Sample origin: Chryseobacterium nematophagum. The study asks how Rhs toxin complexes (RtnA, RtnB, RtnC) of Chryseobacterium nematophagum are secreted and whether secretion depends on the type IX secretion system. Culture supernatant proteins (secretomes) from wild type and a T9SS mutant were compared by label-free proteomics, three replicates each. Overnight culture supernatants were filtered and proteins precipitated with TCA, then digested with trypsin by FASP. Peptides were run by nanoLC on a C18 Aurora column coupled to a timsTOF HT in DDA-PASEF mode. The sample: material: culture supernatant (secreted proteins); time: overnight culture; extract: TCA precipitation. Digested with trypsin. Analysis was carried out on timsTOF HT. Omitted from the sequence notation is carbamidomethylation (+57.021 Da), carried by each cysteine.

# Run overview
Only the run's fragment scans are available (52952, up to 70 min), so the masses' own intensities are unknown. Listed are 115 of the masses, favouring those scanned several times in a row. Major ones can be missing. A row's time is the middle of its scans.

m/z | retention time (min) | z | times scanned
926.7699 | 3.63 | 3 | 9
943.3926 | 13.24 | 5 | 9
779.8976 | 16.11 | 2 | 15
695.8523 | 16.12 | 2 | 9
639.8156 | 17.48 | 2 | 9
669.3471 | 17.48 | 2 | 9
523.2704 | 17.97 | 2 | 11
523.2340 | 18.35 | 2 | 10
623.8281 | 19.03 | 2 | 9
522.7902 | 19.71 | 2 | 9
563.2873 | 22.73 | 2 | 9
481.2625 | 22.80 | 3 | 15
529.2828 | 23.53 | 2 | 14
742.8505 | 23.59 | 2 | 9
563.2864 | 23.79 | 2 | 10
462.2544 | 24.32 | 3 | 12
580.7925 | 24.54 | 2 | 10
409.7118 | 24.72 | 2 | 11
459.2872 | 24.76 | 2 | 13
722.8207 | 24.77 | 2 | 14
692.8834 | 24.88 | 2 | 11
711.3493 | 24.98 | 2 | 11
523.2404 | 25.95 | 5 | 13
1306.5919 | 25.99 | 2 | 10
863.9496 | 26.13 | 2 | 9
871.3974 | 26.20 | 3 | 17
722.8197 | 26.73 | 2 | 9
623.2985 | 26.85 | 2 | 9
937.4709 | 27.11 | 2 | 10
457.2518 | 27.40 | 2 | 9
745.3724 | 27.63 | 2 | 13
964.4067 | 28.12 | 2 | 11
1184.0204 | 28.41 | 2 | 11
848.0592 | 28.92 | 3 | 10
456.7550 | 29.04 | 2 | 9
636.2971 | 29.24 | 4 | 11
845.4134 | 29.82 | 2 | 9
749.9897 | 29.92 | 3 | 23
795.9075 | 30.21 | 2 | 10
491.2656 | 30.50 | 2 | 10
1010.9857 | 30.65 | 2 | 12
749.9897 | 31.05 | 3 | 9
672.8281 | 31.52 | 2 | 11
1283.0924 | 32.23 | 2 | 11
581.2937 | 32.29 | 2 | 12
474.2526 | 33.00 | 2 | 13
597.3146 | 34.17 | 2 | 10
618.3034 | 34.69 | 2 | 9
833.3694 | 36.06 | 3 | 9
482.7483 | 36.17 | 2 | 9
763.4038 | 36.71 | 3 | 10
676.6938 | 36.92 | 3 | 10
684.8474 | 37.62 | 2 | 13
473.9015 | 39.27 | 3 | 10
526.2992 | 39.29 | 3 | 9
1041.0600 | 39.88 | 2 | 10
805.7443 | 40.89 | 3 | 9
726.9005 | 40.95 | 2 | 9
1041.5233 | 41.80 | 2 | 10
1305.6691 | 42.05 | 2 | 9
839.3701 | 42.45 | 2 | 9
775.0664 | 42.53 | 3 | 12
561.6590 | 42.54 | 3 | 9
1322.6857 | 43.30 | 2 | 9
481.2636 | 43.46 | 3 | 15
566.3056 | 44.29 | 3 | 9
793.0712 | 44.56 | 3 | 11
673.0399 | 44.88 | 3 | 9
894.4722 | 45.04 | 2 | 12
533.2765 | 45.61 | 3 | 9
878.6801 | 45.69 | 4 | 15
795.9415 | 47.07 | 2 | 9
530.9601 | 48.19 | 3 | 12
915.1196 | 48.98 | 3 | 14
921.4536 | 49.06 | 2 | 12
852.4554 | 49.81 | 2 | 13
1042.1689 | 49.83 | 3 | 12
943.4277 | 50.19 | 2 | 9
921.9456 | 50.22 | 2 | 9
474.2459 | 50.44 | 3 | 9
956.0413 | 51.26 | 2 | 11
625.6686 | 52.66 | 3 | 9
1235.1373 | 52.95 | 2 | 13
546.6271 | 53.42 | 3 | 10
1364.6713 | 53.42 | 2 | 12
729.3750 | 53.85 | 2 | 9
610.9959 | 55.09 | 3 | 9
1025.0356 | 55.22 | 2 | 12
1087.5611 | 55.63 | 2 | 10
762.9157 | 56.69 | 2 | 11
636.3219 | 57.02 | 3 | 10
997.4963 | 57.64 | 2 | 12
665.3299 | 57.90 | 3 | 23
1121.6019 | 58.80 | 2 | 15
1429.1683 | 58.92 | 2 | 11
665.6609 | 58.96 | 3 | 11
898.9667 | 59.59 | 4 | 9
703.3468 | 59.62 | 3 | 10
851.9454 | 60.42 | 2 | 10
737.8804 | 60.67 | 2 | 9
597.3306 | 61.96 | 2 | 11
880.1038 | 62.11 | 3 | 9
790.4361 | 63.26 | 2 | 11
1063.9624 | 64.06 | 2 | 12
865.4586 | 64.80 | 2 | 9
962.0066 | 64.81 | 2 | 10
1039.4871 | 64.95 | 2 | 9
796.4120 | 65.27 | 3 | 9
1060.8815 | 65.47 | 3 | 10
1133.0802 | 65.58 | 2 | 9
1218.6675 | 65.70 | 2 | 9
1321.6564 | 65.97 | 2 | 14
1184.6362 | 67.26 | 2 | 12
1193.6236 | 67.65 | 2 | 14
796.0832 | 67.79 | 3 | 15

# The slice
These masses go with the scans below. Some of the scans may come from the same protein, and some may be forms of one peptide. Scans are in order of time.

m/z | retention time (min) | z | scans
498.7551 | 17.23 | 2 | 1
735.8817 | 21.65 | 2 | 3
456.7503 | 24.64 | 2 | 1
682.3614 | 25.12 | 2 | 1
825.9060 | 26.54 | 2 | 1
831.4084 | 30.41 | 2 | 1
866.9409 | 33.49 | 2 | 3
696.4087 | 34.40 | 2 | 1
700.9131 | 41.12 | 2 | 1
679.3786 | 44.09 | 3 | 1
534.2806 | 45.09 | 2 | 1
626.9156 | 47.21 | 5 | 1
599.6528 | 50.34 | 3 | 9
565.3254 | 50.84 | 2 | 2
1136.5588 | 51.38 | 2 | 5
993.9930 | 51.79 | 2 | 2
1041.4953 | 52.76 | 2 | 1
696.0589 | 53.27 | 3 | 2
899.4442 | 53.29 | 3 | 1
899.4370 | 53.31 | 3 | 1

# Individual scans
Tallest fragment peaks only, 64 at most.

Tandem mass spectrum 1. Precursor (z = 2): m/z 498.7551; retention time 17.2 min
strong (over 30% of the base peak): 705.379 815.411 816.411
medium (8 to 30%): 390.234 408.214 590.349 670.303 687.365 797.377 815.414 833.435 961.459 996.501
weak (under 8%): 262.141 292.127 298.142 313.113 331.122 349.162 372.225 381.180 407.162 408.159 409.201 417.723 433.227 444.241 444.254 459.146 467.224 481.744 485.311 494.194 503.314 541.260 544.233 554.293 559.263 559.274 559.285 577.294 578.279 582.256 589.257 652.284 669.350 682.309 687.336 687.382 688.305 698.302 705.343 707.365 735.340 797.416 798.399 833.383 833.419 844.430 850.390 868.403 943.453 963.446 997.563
Peptide call: YQDSLKDK
Confidence: 99%
Fragment annotation: 262.14 = y2; 292.13 = b2; 313.11 = internal QDS-18; 331.12 = internal QDS; 372.23 = y3-18; 390.23 = y3; 407.16 = b3; 408.21 = y7-18^2; 444.24 = internal DSLK; 485.31 = y4-18; 494.19 = b4; 503.31 = y4; 589.26 = b5-18; 590.35 = y5; 687.37 = y6-18; 705.38 = y6; 815.41 = y7-18; 816.41 = y7-17; 833.38 = b7-17; 833.44 = y7; 850.39 = b7; 996.50 = precursor

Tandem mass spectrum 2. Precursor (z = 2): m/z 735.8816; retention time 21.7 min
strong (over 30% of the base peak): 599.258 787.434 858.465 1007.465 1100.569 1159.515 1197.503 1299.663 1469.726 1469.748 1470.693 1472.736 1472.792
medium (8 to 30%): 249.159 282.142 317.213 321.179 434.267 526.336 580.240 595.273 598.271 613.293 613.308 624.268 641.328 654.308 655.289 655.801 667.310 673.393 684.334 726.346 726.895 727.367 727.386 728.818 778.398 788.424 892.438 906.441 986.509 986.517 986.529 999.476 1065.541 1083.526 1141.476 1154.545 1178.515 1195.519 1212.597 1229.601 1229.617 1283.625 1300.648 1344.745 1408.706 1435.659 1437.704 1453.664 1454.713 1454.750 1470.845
Peptide call: AVAENQANEQVVAK
Confidence: 99%
Fragment annotation: 317.21 = y3; 595.27 = b6-18; 613.29 = b6; 667.31 = b7-17; 673.39 = y6; 684.33 = b7; 727.37 = precursor-17^2; 787.43 = y7; 858.47 = y8; 986.53 = y9; 1083.53 = y10-17; 1100.57 = y10; 1154.55 = b11; 1212.60 = y11-17; 1229.62 = y11; 1283.63 = y12-17; 1300.65 = y12

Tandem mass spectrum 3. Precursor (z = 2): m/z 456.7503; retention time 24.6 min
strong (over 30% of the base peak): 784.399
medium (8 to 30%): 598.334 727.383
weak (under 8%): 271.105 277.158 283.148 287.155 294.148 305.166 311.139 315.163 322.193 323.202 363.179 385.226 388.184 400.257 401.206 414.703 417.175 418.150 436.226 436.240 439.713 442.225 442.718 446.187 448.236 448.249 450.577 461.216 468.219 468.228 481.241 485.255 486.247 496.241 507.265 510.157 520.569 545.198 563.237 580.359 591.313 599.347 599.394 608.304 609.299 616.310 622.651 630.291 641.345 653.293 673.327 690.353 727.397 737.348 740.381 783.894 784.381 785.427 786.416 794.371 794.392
Peptide call: KGEIYFR
Confidence: 95%
Fragment annotation: 287.16 = b5-18^2; 305.17 = y2-17; 311.14 = internal YF; 315.16 = b3; 322.19 = y2; 448.24 = precursor-17^2; 468.23 = y3-17; 485.26 = y3; 591.31 = b5; 598.33 = y4; 727.38 = y5; 784.40 = y6

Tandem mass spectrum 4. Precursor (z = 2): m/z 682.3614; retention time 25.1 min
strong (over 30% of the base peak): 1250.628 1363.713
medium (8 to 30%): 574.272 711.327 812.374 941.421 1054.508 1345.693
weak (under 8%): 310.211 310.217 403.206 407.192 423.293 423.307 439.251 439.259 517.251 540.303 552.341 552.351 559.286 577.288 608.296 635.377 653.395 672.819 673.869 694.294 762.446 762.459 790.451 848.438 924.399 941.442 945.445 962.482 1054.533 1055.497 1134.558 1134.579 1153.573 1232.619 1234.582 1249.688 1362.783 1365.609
Peptide call: IPVLETHGNNNR
Confidence: 99%
Fragment annotation: 310.21 = b3; 403.21 = y3; 423.29 = b4; 439.26 = internal PVLE; 517.25 = y4; 540.30 = internal PVLET; 552.34 = b5; 574.27 = y5; 577.29 = y10^2; 635.38 = b6-18; 653.40 = b6; 694.29 = y6-17; 711.33 = y6; 790.45 = b7; 812.37 = y7; 924.40 = y8-17; 941.42 = y8; 1054.51 = y9; 1153.57 = y10; 1232.62 = y11-18; 1250.63 = y11; 1363.71 = precursor

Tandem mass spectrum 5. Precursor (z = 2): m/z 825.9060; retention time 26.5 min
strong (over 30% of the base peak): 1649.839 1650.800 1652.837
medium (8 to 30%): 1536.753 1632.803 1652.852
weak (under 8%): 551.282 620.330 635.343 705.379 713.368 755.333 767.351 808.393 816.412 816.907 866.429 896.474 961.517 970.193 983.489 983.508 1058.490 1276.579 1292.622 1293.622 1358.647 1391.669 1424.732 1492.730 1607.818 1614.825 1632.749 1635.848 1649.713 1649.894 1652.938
Peptide call: GTTVDGHSYIASSVEK
Confidence: 90%
Fragment annotation: 620.33 = y6; 755.33 = b8; 816.91 = precursor-18^2; 896.47 = y8; 983.51 = y9; 1276.58 = b13; 1292.62 = y12; 1391.67 = y13; 1492.73 = y14; 1650.80 = precursor

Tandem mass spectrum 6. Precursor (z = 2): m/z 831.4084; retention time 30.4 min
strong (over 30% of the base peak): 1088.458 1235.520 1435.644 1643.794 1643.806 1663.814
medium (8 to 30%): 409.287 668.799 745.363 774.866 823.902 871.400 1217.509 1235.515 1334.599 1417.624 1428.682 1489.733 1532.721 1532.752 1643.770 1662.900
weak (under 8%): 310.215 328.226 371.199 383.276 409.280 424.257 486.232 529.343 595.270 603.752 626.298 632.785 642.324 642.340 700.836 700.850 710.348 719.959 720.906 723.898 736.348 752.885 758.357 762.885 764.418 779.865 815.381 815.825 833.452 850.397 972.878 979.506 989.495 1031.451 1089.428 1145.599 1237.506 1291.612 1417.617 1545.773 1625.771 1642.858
Peptide call: LITVFGCGGDRDHSK
Confidence: 99%
Fragment annotation: 310.22 = b3-18; 328.23 = b3; 371.20 = y3; 409.28 = b4-18; 486.23 = y4; 642.32 = y5; 758.36 = b14^2; 774.87 = y14^2; 871.40 = y8; 1031.45 = y9; 1088.46 = y10; 1217.51 = y11-18; 1235.52 = y11; 1291.61 = b12; 1334.60 = y12; 1417.62 = y13-18; 1428.68 = b13; 1435.64 = y13

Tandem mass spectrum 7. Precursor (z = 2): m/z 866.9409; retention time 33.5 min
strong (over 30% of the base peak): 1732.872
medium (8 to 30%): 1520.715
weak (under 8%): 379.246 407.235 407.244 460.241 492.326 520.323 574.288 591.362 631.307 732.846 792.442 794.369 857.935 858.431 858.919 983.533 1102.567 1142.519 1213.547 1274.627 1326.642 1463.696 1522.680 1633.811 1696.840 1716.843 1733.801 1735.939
Peptide call: VLGHLASNFYGNPSEK
Confidence: 99%
Fragment annotation: 379.25 = a4; 407.24 = b4; 460.24 = y4; 520.32 = b5; 574.29 = y5; 591.36 = b6; 631.31 = y6; 792.44 = b8; 794.37 = y7; 857.94 = precursor-18^2; 858.43 = precursor-17^2; 1102.57 = b10; 1142.52 = y10; 1213.55 = y11; 1326.64 = y12; 1463.70 = y13; 1520.72 = y14; 1633.81 = y15; 1732.87 = precursor

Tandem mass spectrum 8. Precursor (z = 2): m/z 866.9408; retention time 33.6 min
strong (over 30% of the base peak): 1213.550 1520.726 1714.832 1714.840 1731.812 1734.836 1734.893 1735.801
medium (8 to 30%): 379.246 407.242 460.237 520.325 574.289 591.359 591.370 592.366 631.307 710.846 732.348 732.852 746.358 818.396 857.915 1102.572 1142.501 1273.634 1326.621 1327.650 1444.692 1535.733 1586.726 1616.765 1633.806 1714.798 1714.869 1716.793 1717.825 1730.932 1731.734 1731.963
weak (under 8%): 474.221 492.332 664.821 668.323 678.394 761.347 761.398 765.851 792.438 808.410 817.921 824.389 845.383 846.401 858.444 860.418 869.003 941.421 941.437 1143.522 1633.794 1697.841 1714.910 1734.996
The same precursor as scan 7 and at about the same time. Recurring here: that scan's y4, y5, y6, y10, y11, y12, y14 and y15.
Peptide call: VLGHLASNFYGNPSEK
Confidence: 99%
Fragment annotation: 379.25 = a4; 407.24 = b4; 460.24 = y4; 492.33 = a5; 520.33 = b5; 574.29 = y5; 591.36 = b6; 631.31 = y6; 678.39 = b7; 732.35 = y13^2; 732.85 = y13^2 13C; 792.44 = b8; 808.41 = y15-18^2; 941.44 = y8; 1102.57 = b10; 1142.50 = y10; 1213.55 = y11; 1273.63 = b12; 1326.62 = y12; 1520.73 = y14; 1616.77 = y15-17; 1633.79 = y15

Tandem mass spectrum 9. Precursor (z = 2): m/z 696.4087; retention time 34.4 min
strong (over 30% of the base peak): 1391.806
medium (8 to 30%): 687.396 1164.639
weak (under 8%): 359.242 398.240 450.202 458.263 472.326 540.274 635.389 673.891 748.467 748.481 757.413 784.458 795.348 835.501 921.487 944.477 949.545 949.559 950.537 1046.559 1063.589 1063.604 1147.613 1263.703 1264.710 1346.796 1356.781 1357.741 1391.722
Peptide call: KVTNNSLYIAIR
Confidence: 99%
Fragment annotation: 359.24 = y3; 472.33 = y4; 540.27 = b5-17; 635.39 = y5; 687.40 = precursor-18^2; 748.47 = y6; 757.41 = b7; 835.50 = y7; 949.55 = y8; 1046.56 = y9-17; 1063.59 = y9; 1147.61 = y10-17; 1164.64 = y10; 1263.70 = y11; 1264.71 = y11 13C; 1391.81 = precursor

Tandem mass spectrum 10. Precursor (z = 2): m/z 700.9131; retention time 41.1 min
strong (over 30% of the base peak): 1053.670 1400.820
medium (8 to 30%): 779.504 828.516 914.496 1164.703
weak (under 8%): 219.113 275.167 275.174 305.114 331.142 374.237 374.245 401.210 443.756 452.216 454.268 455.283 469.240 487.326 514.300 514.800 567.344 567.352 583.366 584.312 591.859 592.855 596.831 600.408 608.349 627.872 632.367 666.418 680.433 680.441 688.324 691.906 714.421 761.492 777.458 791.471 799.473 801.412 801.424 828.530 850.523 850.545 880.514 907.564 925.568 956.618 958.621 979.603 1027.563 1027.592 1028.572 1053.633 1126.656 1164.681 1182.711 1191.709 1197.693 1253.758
Peptide call: FAEPKDIILVAGK
Confidence: 99%
Fragment annotation: 219.11 = b2; 275.17 = y3; 374.24 = y4; 401.21 = b7^2; 454.27 = internal PKDI; 487.33 = y5; 514.30 = b9^2; 567.35 = internal PKDII; 591.86 = y11^2; 600.41 = y6; 680.43 = internal PKDIIL; 688.32 = b6; 691.91 = precursor-18^2; 801.41 = b7; 828.52 = y8; 914.50 = b8; 956.62 = y9; 1027.59 = b9; 1053.67 = y10; 1126.66 = b10; 1164.70 = y11-18; 1182.71 = y11; 1197.69 = b11; 1253.76 = y12; 1400.82 = precursor

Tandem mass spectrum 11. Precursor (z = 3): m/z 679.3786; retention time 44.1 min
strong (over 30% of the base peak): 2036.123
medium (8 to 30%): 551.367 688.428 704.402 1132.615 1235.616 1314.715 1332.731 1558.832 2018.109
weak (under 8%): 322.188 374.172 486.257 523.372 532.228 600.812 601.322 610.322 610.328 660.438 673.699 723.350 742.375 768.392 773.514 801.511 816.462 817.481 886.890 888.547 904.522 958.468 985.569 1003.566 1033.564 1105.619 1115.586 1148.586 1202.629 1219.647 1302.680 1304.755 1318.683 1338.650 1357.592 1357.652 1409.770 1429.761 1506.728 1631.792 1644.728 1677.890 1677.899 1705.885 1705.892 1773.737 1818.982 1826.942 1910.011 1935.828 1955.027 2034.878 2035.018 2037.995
Peptide call: RPIIAHISDESLPEFIAK
Confidence: 99%
Fragment annotation: 322.19 = internal IAH; 374.17 = internal PEF; 523.37 = a5; 551.37 = b5; 601.32 = b11-18^2; 610.33 = b11^2; 673.70 = precursor-17^3; 688.43 = b6; 704.40 = y6; 773.51 = a7; 801.51 = b7; 817.48 = y7; 888.55 = b8; 904.52 = y8; 985.57 = b9-18; 1003.57 = b9; 1033.56 = y9; 1115.59 = b10-17; 1132.62 = b10; 1148.59 = y10; 1202.63 = b11-17; 1219.65 = b11; 1235.62 = y11; 1314.72 = b12-18; 1332.73 = b12; 1558.83 = b14; 1677.90 = a15; 1705.89 = b15; 1818.98 = b16; 2036.12 = precursor

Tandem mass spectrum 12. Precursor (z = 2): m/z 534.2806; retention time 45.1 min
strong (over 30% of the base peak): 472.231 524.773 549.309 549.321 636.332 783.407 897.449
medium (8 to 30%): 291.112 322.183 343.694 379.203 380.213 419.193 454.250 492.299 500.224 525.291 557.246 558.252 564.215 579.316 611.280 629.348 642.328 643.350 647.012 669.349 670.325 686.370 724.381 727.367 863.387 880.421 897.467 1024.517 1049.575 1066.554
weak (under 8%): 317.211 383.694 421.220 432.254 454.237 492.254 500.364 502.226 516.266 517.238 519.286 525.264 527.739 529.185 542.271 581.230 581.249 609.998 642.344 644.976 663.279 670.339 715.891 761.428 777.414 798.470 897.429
Peptide call: GLNFGFDVAK
Confidence: 90%
Fragment annotation: 383.69 = y7-17^2; 419.19 = internal GFDV; 525.26 = precursor-18^2; 579.32 = y5; 636.33 = y6; 783.41 = y7; 880.42 = y8-17; 897.45 = y8

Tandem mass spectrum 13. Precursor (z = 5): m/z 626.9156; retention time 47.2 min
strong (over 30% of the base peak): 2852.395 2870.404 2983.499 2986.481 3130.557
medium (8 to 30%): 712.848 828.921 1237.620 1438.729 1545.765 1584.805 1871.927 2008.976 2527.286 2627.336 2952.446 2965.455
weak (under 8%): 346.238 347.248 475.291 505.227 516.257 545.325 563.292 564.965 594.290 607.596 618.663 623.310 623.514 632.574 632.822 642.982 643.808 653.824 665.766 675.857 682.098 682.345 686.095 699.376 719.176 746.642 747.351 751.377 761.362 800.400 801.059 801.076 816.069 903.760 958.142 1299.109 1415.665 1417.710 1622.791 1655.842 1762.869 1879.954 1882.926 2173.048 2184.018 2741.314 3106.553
Peptide call: unassigned

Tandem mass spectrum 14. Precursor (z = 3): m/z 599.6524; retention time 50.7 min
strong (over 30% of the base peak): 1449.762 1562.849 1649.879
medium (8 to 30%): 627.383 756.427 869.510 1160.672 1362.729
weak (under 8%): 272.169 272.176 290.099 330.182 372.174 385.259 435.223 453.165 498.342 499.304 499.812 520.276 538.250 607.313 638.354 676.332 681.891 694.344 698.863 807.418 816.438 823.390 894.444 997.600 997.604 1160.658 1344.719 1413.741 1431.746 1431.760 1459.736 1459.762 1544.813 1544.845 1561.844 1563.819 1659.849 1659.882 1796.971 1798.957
Peptide call: no confident match

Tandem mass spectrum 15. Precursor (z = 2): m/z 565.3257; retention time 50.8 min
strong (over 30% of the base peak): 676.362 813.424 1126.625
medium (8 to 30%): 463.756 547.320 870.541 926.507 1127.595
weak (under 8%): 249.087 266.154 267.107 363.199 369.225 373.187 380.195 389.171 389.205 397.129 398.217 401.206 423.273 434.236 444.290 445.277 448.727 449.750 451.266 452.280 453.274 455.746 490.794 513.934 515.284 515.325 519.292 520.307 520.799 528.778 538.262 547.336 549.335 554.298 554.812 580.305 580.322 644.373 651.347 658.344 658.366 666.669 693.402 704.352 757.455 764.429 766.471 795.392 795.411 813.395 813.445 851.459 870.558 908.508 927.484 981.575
Peptide call: MQLIELLNR
Confidence: 90%
Fragment annotation: 373.19 = b3; 490.79 = y8-18^2; 515.33 = y4; 644.37 = y5; 757.46 = y6; 870.54 = y7; 981.58 = y8-17

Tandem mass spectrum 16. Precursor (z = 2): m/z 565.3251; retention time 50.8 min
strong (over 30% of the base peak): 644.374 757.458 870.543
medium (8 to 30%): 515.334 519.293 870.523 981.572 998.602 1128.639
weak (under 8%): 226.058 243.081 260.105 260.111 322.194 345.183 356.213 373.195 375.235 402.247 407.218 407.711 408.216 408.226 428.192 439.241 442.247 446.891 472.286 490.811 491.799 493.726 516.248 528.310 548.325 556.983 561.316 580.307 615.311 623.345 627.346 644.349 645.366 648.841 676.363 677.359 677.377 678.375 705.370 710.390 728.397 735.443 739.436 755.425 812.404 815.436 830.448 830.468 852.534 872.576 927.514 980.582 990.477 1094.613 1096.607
The same precursor as scan 15 and at about the same time. Recurring here: scan 15's b3, y4, y5, y6 and y7.
Peptide call: MQLIELLNR
Confidence: 99%
Fragment annotation: 243.08 = b2-17; 260.11 = b2; 373.20 = b3; 402.25 = y3; 515.33 = y4; 615.31 = b5; 627.35 = y5-17; 644.37 = y5; 710.39 = b6-18; 728.40 = b6; 739.44 = y6-18; 757.46 = y6; 852.53 = y7-18; 870.54 = y7; 980.58 = y8-18; 981.57 = y8-17; 998.60 = y8

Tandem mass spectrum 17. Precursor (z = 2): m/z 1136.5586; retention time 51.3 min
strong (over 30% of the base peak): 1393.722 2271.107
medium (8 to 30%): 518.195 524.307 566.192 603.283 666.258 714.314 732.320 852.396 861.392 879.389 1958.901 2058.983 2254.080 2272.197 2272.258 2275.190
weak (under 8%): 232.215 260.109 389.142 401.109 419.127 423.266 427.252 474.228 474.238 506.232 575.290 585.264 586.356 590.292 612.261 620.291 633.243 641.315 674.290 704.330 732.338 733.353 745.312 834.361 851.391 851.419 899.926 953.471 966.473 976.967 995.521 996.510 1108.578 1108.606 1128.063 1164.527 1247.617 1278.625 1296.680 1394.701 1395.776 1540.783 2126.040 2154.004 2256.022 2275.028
Peptide call: TIVCEEFPTSIDENITYIK
Confidence: 99%
Fragment annotation: 423.27 = y3; 474.24 = b4; 518.20 = internal VCEE; 524.31 = y4; 566.19 = internal CEEF; 575.29 = a5; 585.26 = b5-18; 603.28 = b5; 704.33 = a6; 714.31 = b6-18; 732.32 = b6; 851.39 = a7; 861.39 = b7-18; 879.39 = b7; 899.93 = y15^2; 995.52 = y8; 1108.58 = y9; 1128.06 = precursor-17^2; 1164.53 = b10; 1296.68 = y11; 1393.72 = y12; 1540.78 = y13; 1958.90 = y16; 2126.04 = b18; 2154.00 = y18-17

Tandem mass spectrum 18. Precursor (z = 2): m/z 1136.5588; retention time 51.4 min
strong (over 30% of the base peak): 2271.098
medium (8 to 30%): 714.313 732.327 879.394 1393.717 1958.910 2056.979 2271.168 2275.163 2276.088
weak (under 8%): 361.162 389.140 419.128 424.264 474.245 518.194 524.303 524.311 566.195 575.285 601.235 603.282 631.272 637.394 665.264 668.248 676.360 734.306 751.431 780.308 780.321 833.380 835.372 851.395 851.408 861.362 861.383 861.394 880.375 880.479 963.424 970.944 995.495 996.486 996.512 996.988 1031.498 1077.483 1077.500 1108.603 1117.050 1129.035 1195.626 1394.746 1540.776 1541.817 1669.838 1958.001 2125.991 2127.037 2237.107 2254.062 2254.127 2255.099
The same precursor as scan 17 and at about the same time. Shared peaks include scan 17's b5, b6, b7, y4, y9, y12, y13 and y16.
Peptide call: TIVCEEFPTSIDENITYIK
Confidence: 99%
Fragment annotation: 474.25 = b4; 518.19 = internal VCEE; 524.31 = y4; 566.20 = internal CEEF; 575.29 = a5; 603.28 = b5; 637.39 = y5; 714.31 = b6-18; 732.33 = b6; 751.43 = y6; 851.40 = a7; 861.38 = b7-18; 879.39 = b7; 880.48 = y7; 970.94 = y16-18^2; 995.50 = y8; 1077.50 = b9; 1108.60 = y9; 1195.63 = y10; 1393.72 = y12; 1540.78 = y13; 1669.84 = y14; 1958.91 = y16; 2125.99 = b18

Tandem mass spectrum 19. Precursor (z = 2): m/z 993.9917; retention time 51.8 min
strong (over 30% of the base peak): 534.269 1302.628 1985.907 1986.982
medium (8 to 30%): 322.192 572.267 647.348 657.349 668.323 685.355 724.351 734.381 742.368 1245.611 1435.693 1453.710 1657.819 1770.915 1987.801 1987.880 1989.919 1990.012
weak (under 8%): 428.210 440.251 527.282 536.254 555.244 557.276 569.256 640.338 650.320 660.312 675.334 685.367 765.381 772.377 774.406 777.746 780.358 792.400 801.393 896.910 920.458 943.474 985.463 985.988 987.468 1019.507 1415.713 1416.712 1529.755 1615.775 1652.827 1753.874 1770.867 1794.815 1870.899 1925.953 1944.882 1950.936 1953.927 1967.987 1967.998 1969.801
Peptide call: SELQNLGPEGDLSIPDFR
Confidence: 99%
Fragment annotation: 322.19 = y2; 534.27 = y4; 555.24 = b5-17; 572.27 = b5; 647.35 = y5; 668.32 = b6-17; 685.36 = b6; 724.35 = b7-18; 734.38 = y6; 742.37 = b7; 765.38 = y14^2; 985.46 = precursor-17^2; 1019.51 = y9; 1245.61 = y11; 1302.63 = y12; 1415.71 = y13; 1435.69 = b14-18; 1453.71 = b14; 1529.76 = y14; 1657.82 = y15; 1753.87 = y16-17; 1770.92 = y16; 1986.98 = precursor

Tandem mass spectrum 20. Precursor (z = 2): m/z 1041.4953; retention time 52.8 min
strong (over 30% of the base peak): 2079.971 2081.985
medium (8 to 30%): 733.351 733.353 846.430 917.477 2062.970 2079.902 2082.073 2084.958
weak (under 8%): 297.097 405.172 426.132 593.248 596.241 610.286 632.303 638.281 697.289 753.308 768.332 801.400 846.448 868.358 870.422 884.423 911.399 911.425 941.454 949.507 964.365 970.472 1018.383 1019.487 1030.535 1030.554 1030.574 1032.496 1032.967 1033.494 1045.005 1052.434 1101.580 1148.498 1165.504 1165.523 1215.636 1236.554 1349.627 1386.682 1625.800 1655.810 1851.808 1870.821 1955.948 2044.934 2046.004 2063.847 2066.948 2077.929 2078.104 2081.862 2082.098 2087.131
Peptide call: FFDDLDNNAIAITNIDDR
Confidence: 99%
Fragment annotation: 405.17 = y3; 610.29 = a5; 632.30 = y5; 638.28 = b5; 733.35 = y6; 753.31 = b6; 846.43 = y7; 917.48 = y8; 964.37 = b8-17; 1030.55 = y9; 1032.50 = precursor-18^2; 1032.97 = precursor-17^2; 1052.43 = b9; 1101.58 = y10; 1148.50 = b10-17; 1165.52 = b10; 1215.64 = y11; 1236.55 = b11; 1349.63 = b12; 1655.81 = y15-17; 2081.99 = precursor

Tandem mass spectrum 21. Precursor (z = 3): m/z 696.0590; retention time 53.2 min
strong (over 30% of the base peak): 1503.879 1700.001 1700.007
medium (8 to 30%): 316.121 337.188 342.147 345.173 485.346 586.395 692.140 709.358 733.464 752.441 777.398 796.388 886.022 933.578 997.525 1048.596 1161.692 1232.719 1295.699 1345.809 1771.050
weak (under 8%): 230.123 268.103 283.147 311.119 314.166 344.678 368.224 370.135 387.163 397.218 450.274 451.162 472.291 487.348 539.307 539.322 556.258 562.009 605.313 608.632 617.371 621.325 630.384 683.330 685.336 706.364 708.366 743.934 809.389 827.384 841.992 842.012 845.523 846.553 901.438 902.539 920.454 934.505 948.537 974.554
Peptide call: SNNAPVGTIAIDSIFTPIKK
Confidence: 99%
Fragment annotation: 316.12 = b3; 370.14 = b4-17; 387.16 = b4; 485.35 = y4; 539.32 = internal PVGTIA; 586.40 = y5; 733.46 = y6; 743.93 = y14-17^2; 752.44 = y14^2; 841.99 = y16-17^2; 846.55 = y7; 886.02 = y17^2; 933.58 = y8; 1048.60 = y9; 1161.69 = y10; 1232.72 = y11; 1345.81 = y12; 1503.88 = y14; 1700.00 = y16; 1771.05 = y17

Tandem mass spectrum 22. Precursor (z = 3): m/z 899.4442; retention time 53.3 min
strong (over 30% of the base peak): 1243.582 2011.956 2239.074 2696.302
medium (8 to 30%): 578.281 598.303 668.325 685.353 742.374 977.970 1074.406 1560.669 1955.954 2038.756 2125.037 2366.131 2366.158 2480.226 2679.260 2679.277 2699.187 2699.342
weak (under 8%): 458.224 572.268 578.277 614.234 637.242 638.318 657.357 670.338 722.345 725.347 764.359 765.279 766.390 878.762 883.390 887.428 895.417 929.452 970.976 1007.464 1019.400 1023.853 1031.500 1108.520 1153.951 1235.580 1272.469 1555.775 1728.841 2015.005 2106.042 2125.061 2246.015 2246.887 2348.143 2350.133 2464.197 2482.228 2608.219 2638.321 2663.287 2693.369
Compared with scan 19, the neutral mass is about 709.34 Da heavier. Recurring here: that scan's b5, b6 and b7. Shifted by that mass: scan 19's y9 to 1728.84 (y14 here), y12 to 2011.96 (y17 here), y13 to 2125.04 (y18 here), y14 to 2239.07 (y19 here), y16 to 2480.23 (y21 here).
Peptide call: SELQNLGPEGDLSIPDFRDQFYR
Confidence: 90%
Fragment annotation: 458.22 = b4; 572.27 = b5; 657.36 = a6; 668.33 = b6-17; 685.35 = b6; 722.35 = y11^2; 725.35 = b7-17; 742.37 = b7; 929.45 = y15^2; 977.97 = y16^2; 1031.50 = y7; 1235.58 = b12-18; 1243.58 = y9; 1728.84 = y14; 2011.96 = y17; 2125.04 = y18; 2239.07 = y19; 2350.13 = y20-17; 2480.23 = y21; 2696.30 = precursor

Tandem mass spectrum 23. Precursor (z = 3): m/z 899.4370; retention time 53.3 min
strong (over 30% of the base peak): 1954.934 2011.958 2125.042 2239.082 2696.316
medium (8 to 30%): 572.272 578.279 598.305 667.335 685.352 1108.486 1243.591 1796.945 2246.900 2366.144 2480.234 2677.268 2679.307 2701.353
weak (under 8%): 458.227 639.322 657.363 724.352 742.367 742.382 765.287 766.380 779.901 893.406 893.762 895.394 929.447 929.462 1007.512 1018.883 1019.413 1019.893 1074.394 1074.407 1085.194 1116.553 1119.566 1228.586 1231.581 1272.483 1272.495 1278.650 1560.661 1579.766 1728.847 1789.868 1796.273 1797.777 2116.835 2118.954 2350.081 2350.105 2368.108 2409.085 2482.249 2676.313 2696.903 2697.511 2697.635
The same precursor as scan 22 and at about the same time. Shared peaks include that scan's b7, y9, y14, y15^2, y17, y18, y19 and y21.
Peptide call: SELQNLGPEGDLSIPDFRDQFYR
Confidence: 90%
Fragment annotation: 458.23 = b4; 572.27 = b5; 657.36 = a6; 685.35 = b6; 742.37 = b7; 893.76 = precursor-17^3; 929.45 = y15^2; 1243.59 = y9; 1728.85 = y14; 1954.93 = y16; 2011.96 = y17; 2125.04 = y18; 2239.08 = y19; 2350.11 = y20-17; 2480.23 = y21; 2696.32 = precursor

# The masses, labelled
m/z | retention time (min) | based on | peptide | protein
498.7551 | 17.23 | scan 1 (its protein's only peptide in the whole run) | YQDSLKDK | purE (rests on one peptide)
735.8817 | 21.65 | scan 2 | AVAENQANEQVVAK | rpoA
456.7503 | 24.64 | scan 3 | KGEIYFR | aroK
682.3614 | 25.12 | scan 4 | IPVLETHGNNNR | murE
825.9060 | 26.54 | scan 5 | GTTVDGHSYIASSVEK | murE
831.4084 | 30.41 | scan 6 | LITVFGCGGDRDHSK | murE
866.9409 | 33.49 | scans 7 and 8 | VLGHLASNFYGNPSEK | murE
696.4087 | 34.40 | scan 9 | KVTNNSLYIAIR | murE
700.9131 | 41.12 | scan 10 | FAEPKDIILVAGK | murE
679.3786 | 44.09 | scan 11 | RPIIAHISDESLPEFIAK | aroK
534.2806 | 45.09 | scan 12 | GLNFGFDVAK | rpoA
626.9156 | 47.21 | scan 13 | not assigned | -
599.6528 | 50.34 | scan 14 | not assigned | -
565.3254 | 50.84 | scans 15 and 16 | MQLIELLNR | murE
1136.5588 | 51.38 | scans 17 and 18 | TIVCEEFPTSIDENITYIK | murE
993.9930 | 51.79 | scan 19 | SELQNLGPEGDLSIPDFR | def
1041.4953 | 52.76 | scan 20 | FFDDLDNNAIAITNIDDR | murE
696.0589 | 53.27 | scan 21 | SNNAPVGTIAIDSIFTPIKK | rpoA
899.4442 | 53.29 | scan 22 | SELQNLGPEGDLSIPDFRDQFYR | def
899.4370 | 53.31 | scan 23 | SELQNLGPEGDLSIPDFRDQFYR | def

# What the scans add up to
- Scans 2, 12 and 21: 3 peptides of DNA-directed RNA polymerase subunit alpha (rpoA, A0A3M7LGB1). These scans cover residues 90-103, 160-179 and 315-324 of its 331 residues.
- Scans 3 and 11: 2 peptides of Shikimate kinase (aroK, A0A3M7LBW0). These scans cover residues 50-56 and 118-135 of its 169 residues.
- Scans 4, 5, 6, 7, 8, 9, 10, 15, 16, 17, 18 and 20: 9 peptides of UDP-N-acetylmuramoyl-L-alanyl-D-glutamate--2,6-diaminopimelate ligase (murE, A0A3M7LD83). These scans cover residues 1-21, 32-59, 63-81, 88-103, 223-240, 368-382 and 444-456 of its 486 residues.
- Scans 19, 22 and 23: 2 peptides of Peptide deformylase-like (def, A0A3M7L718). These scans cover residues 121-143 of its 209 residues.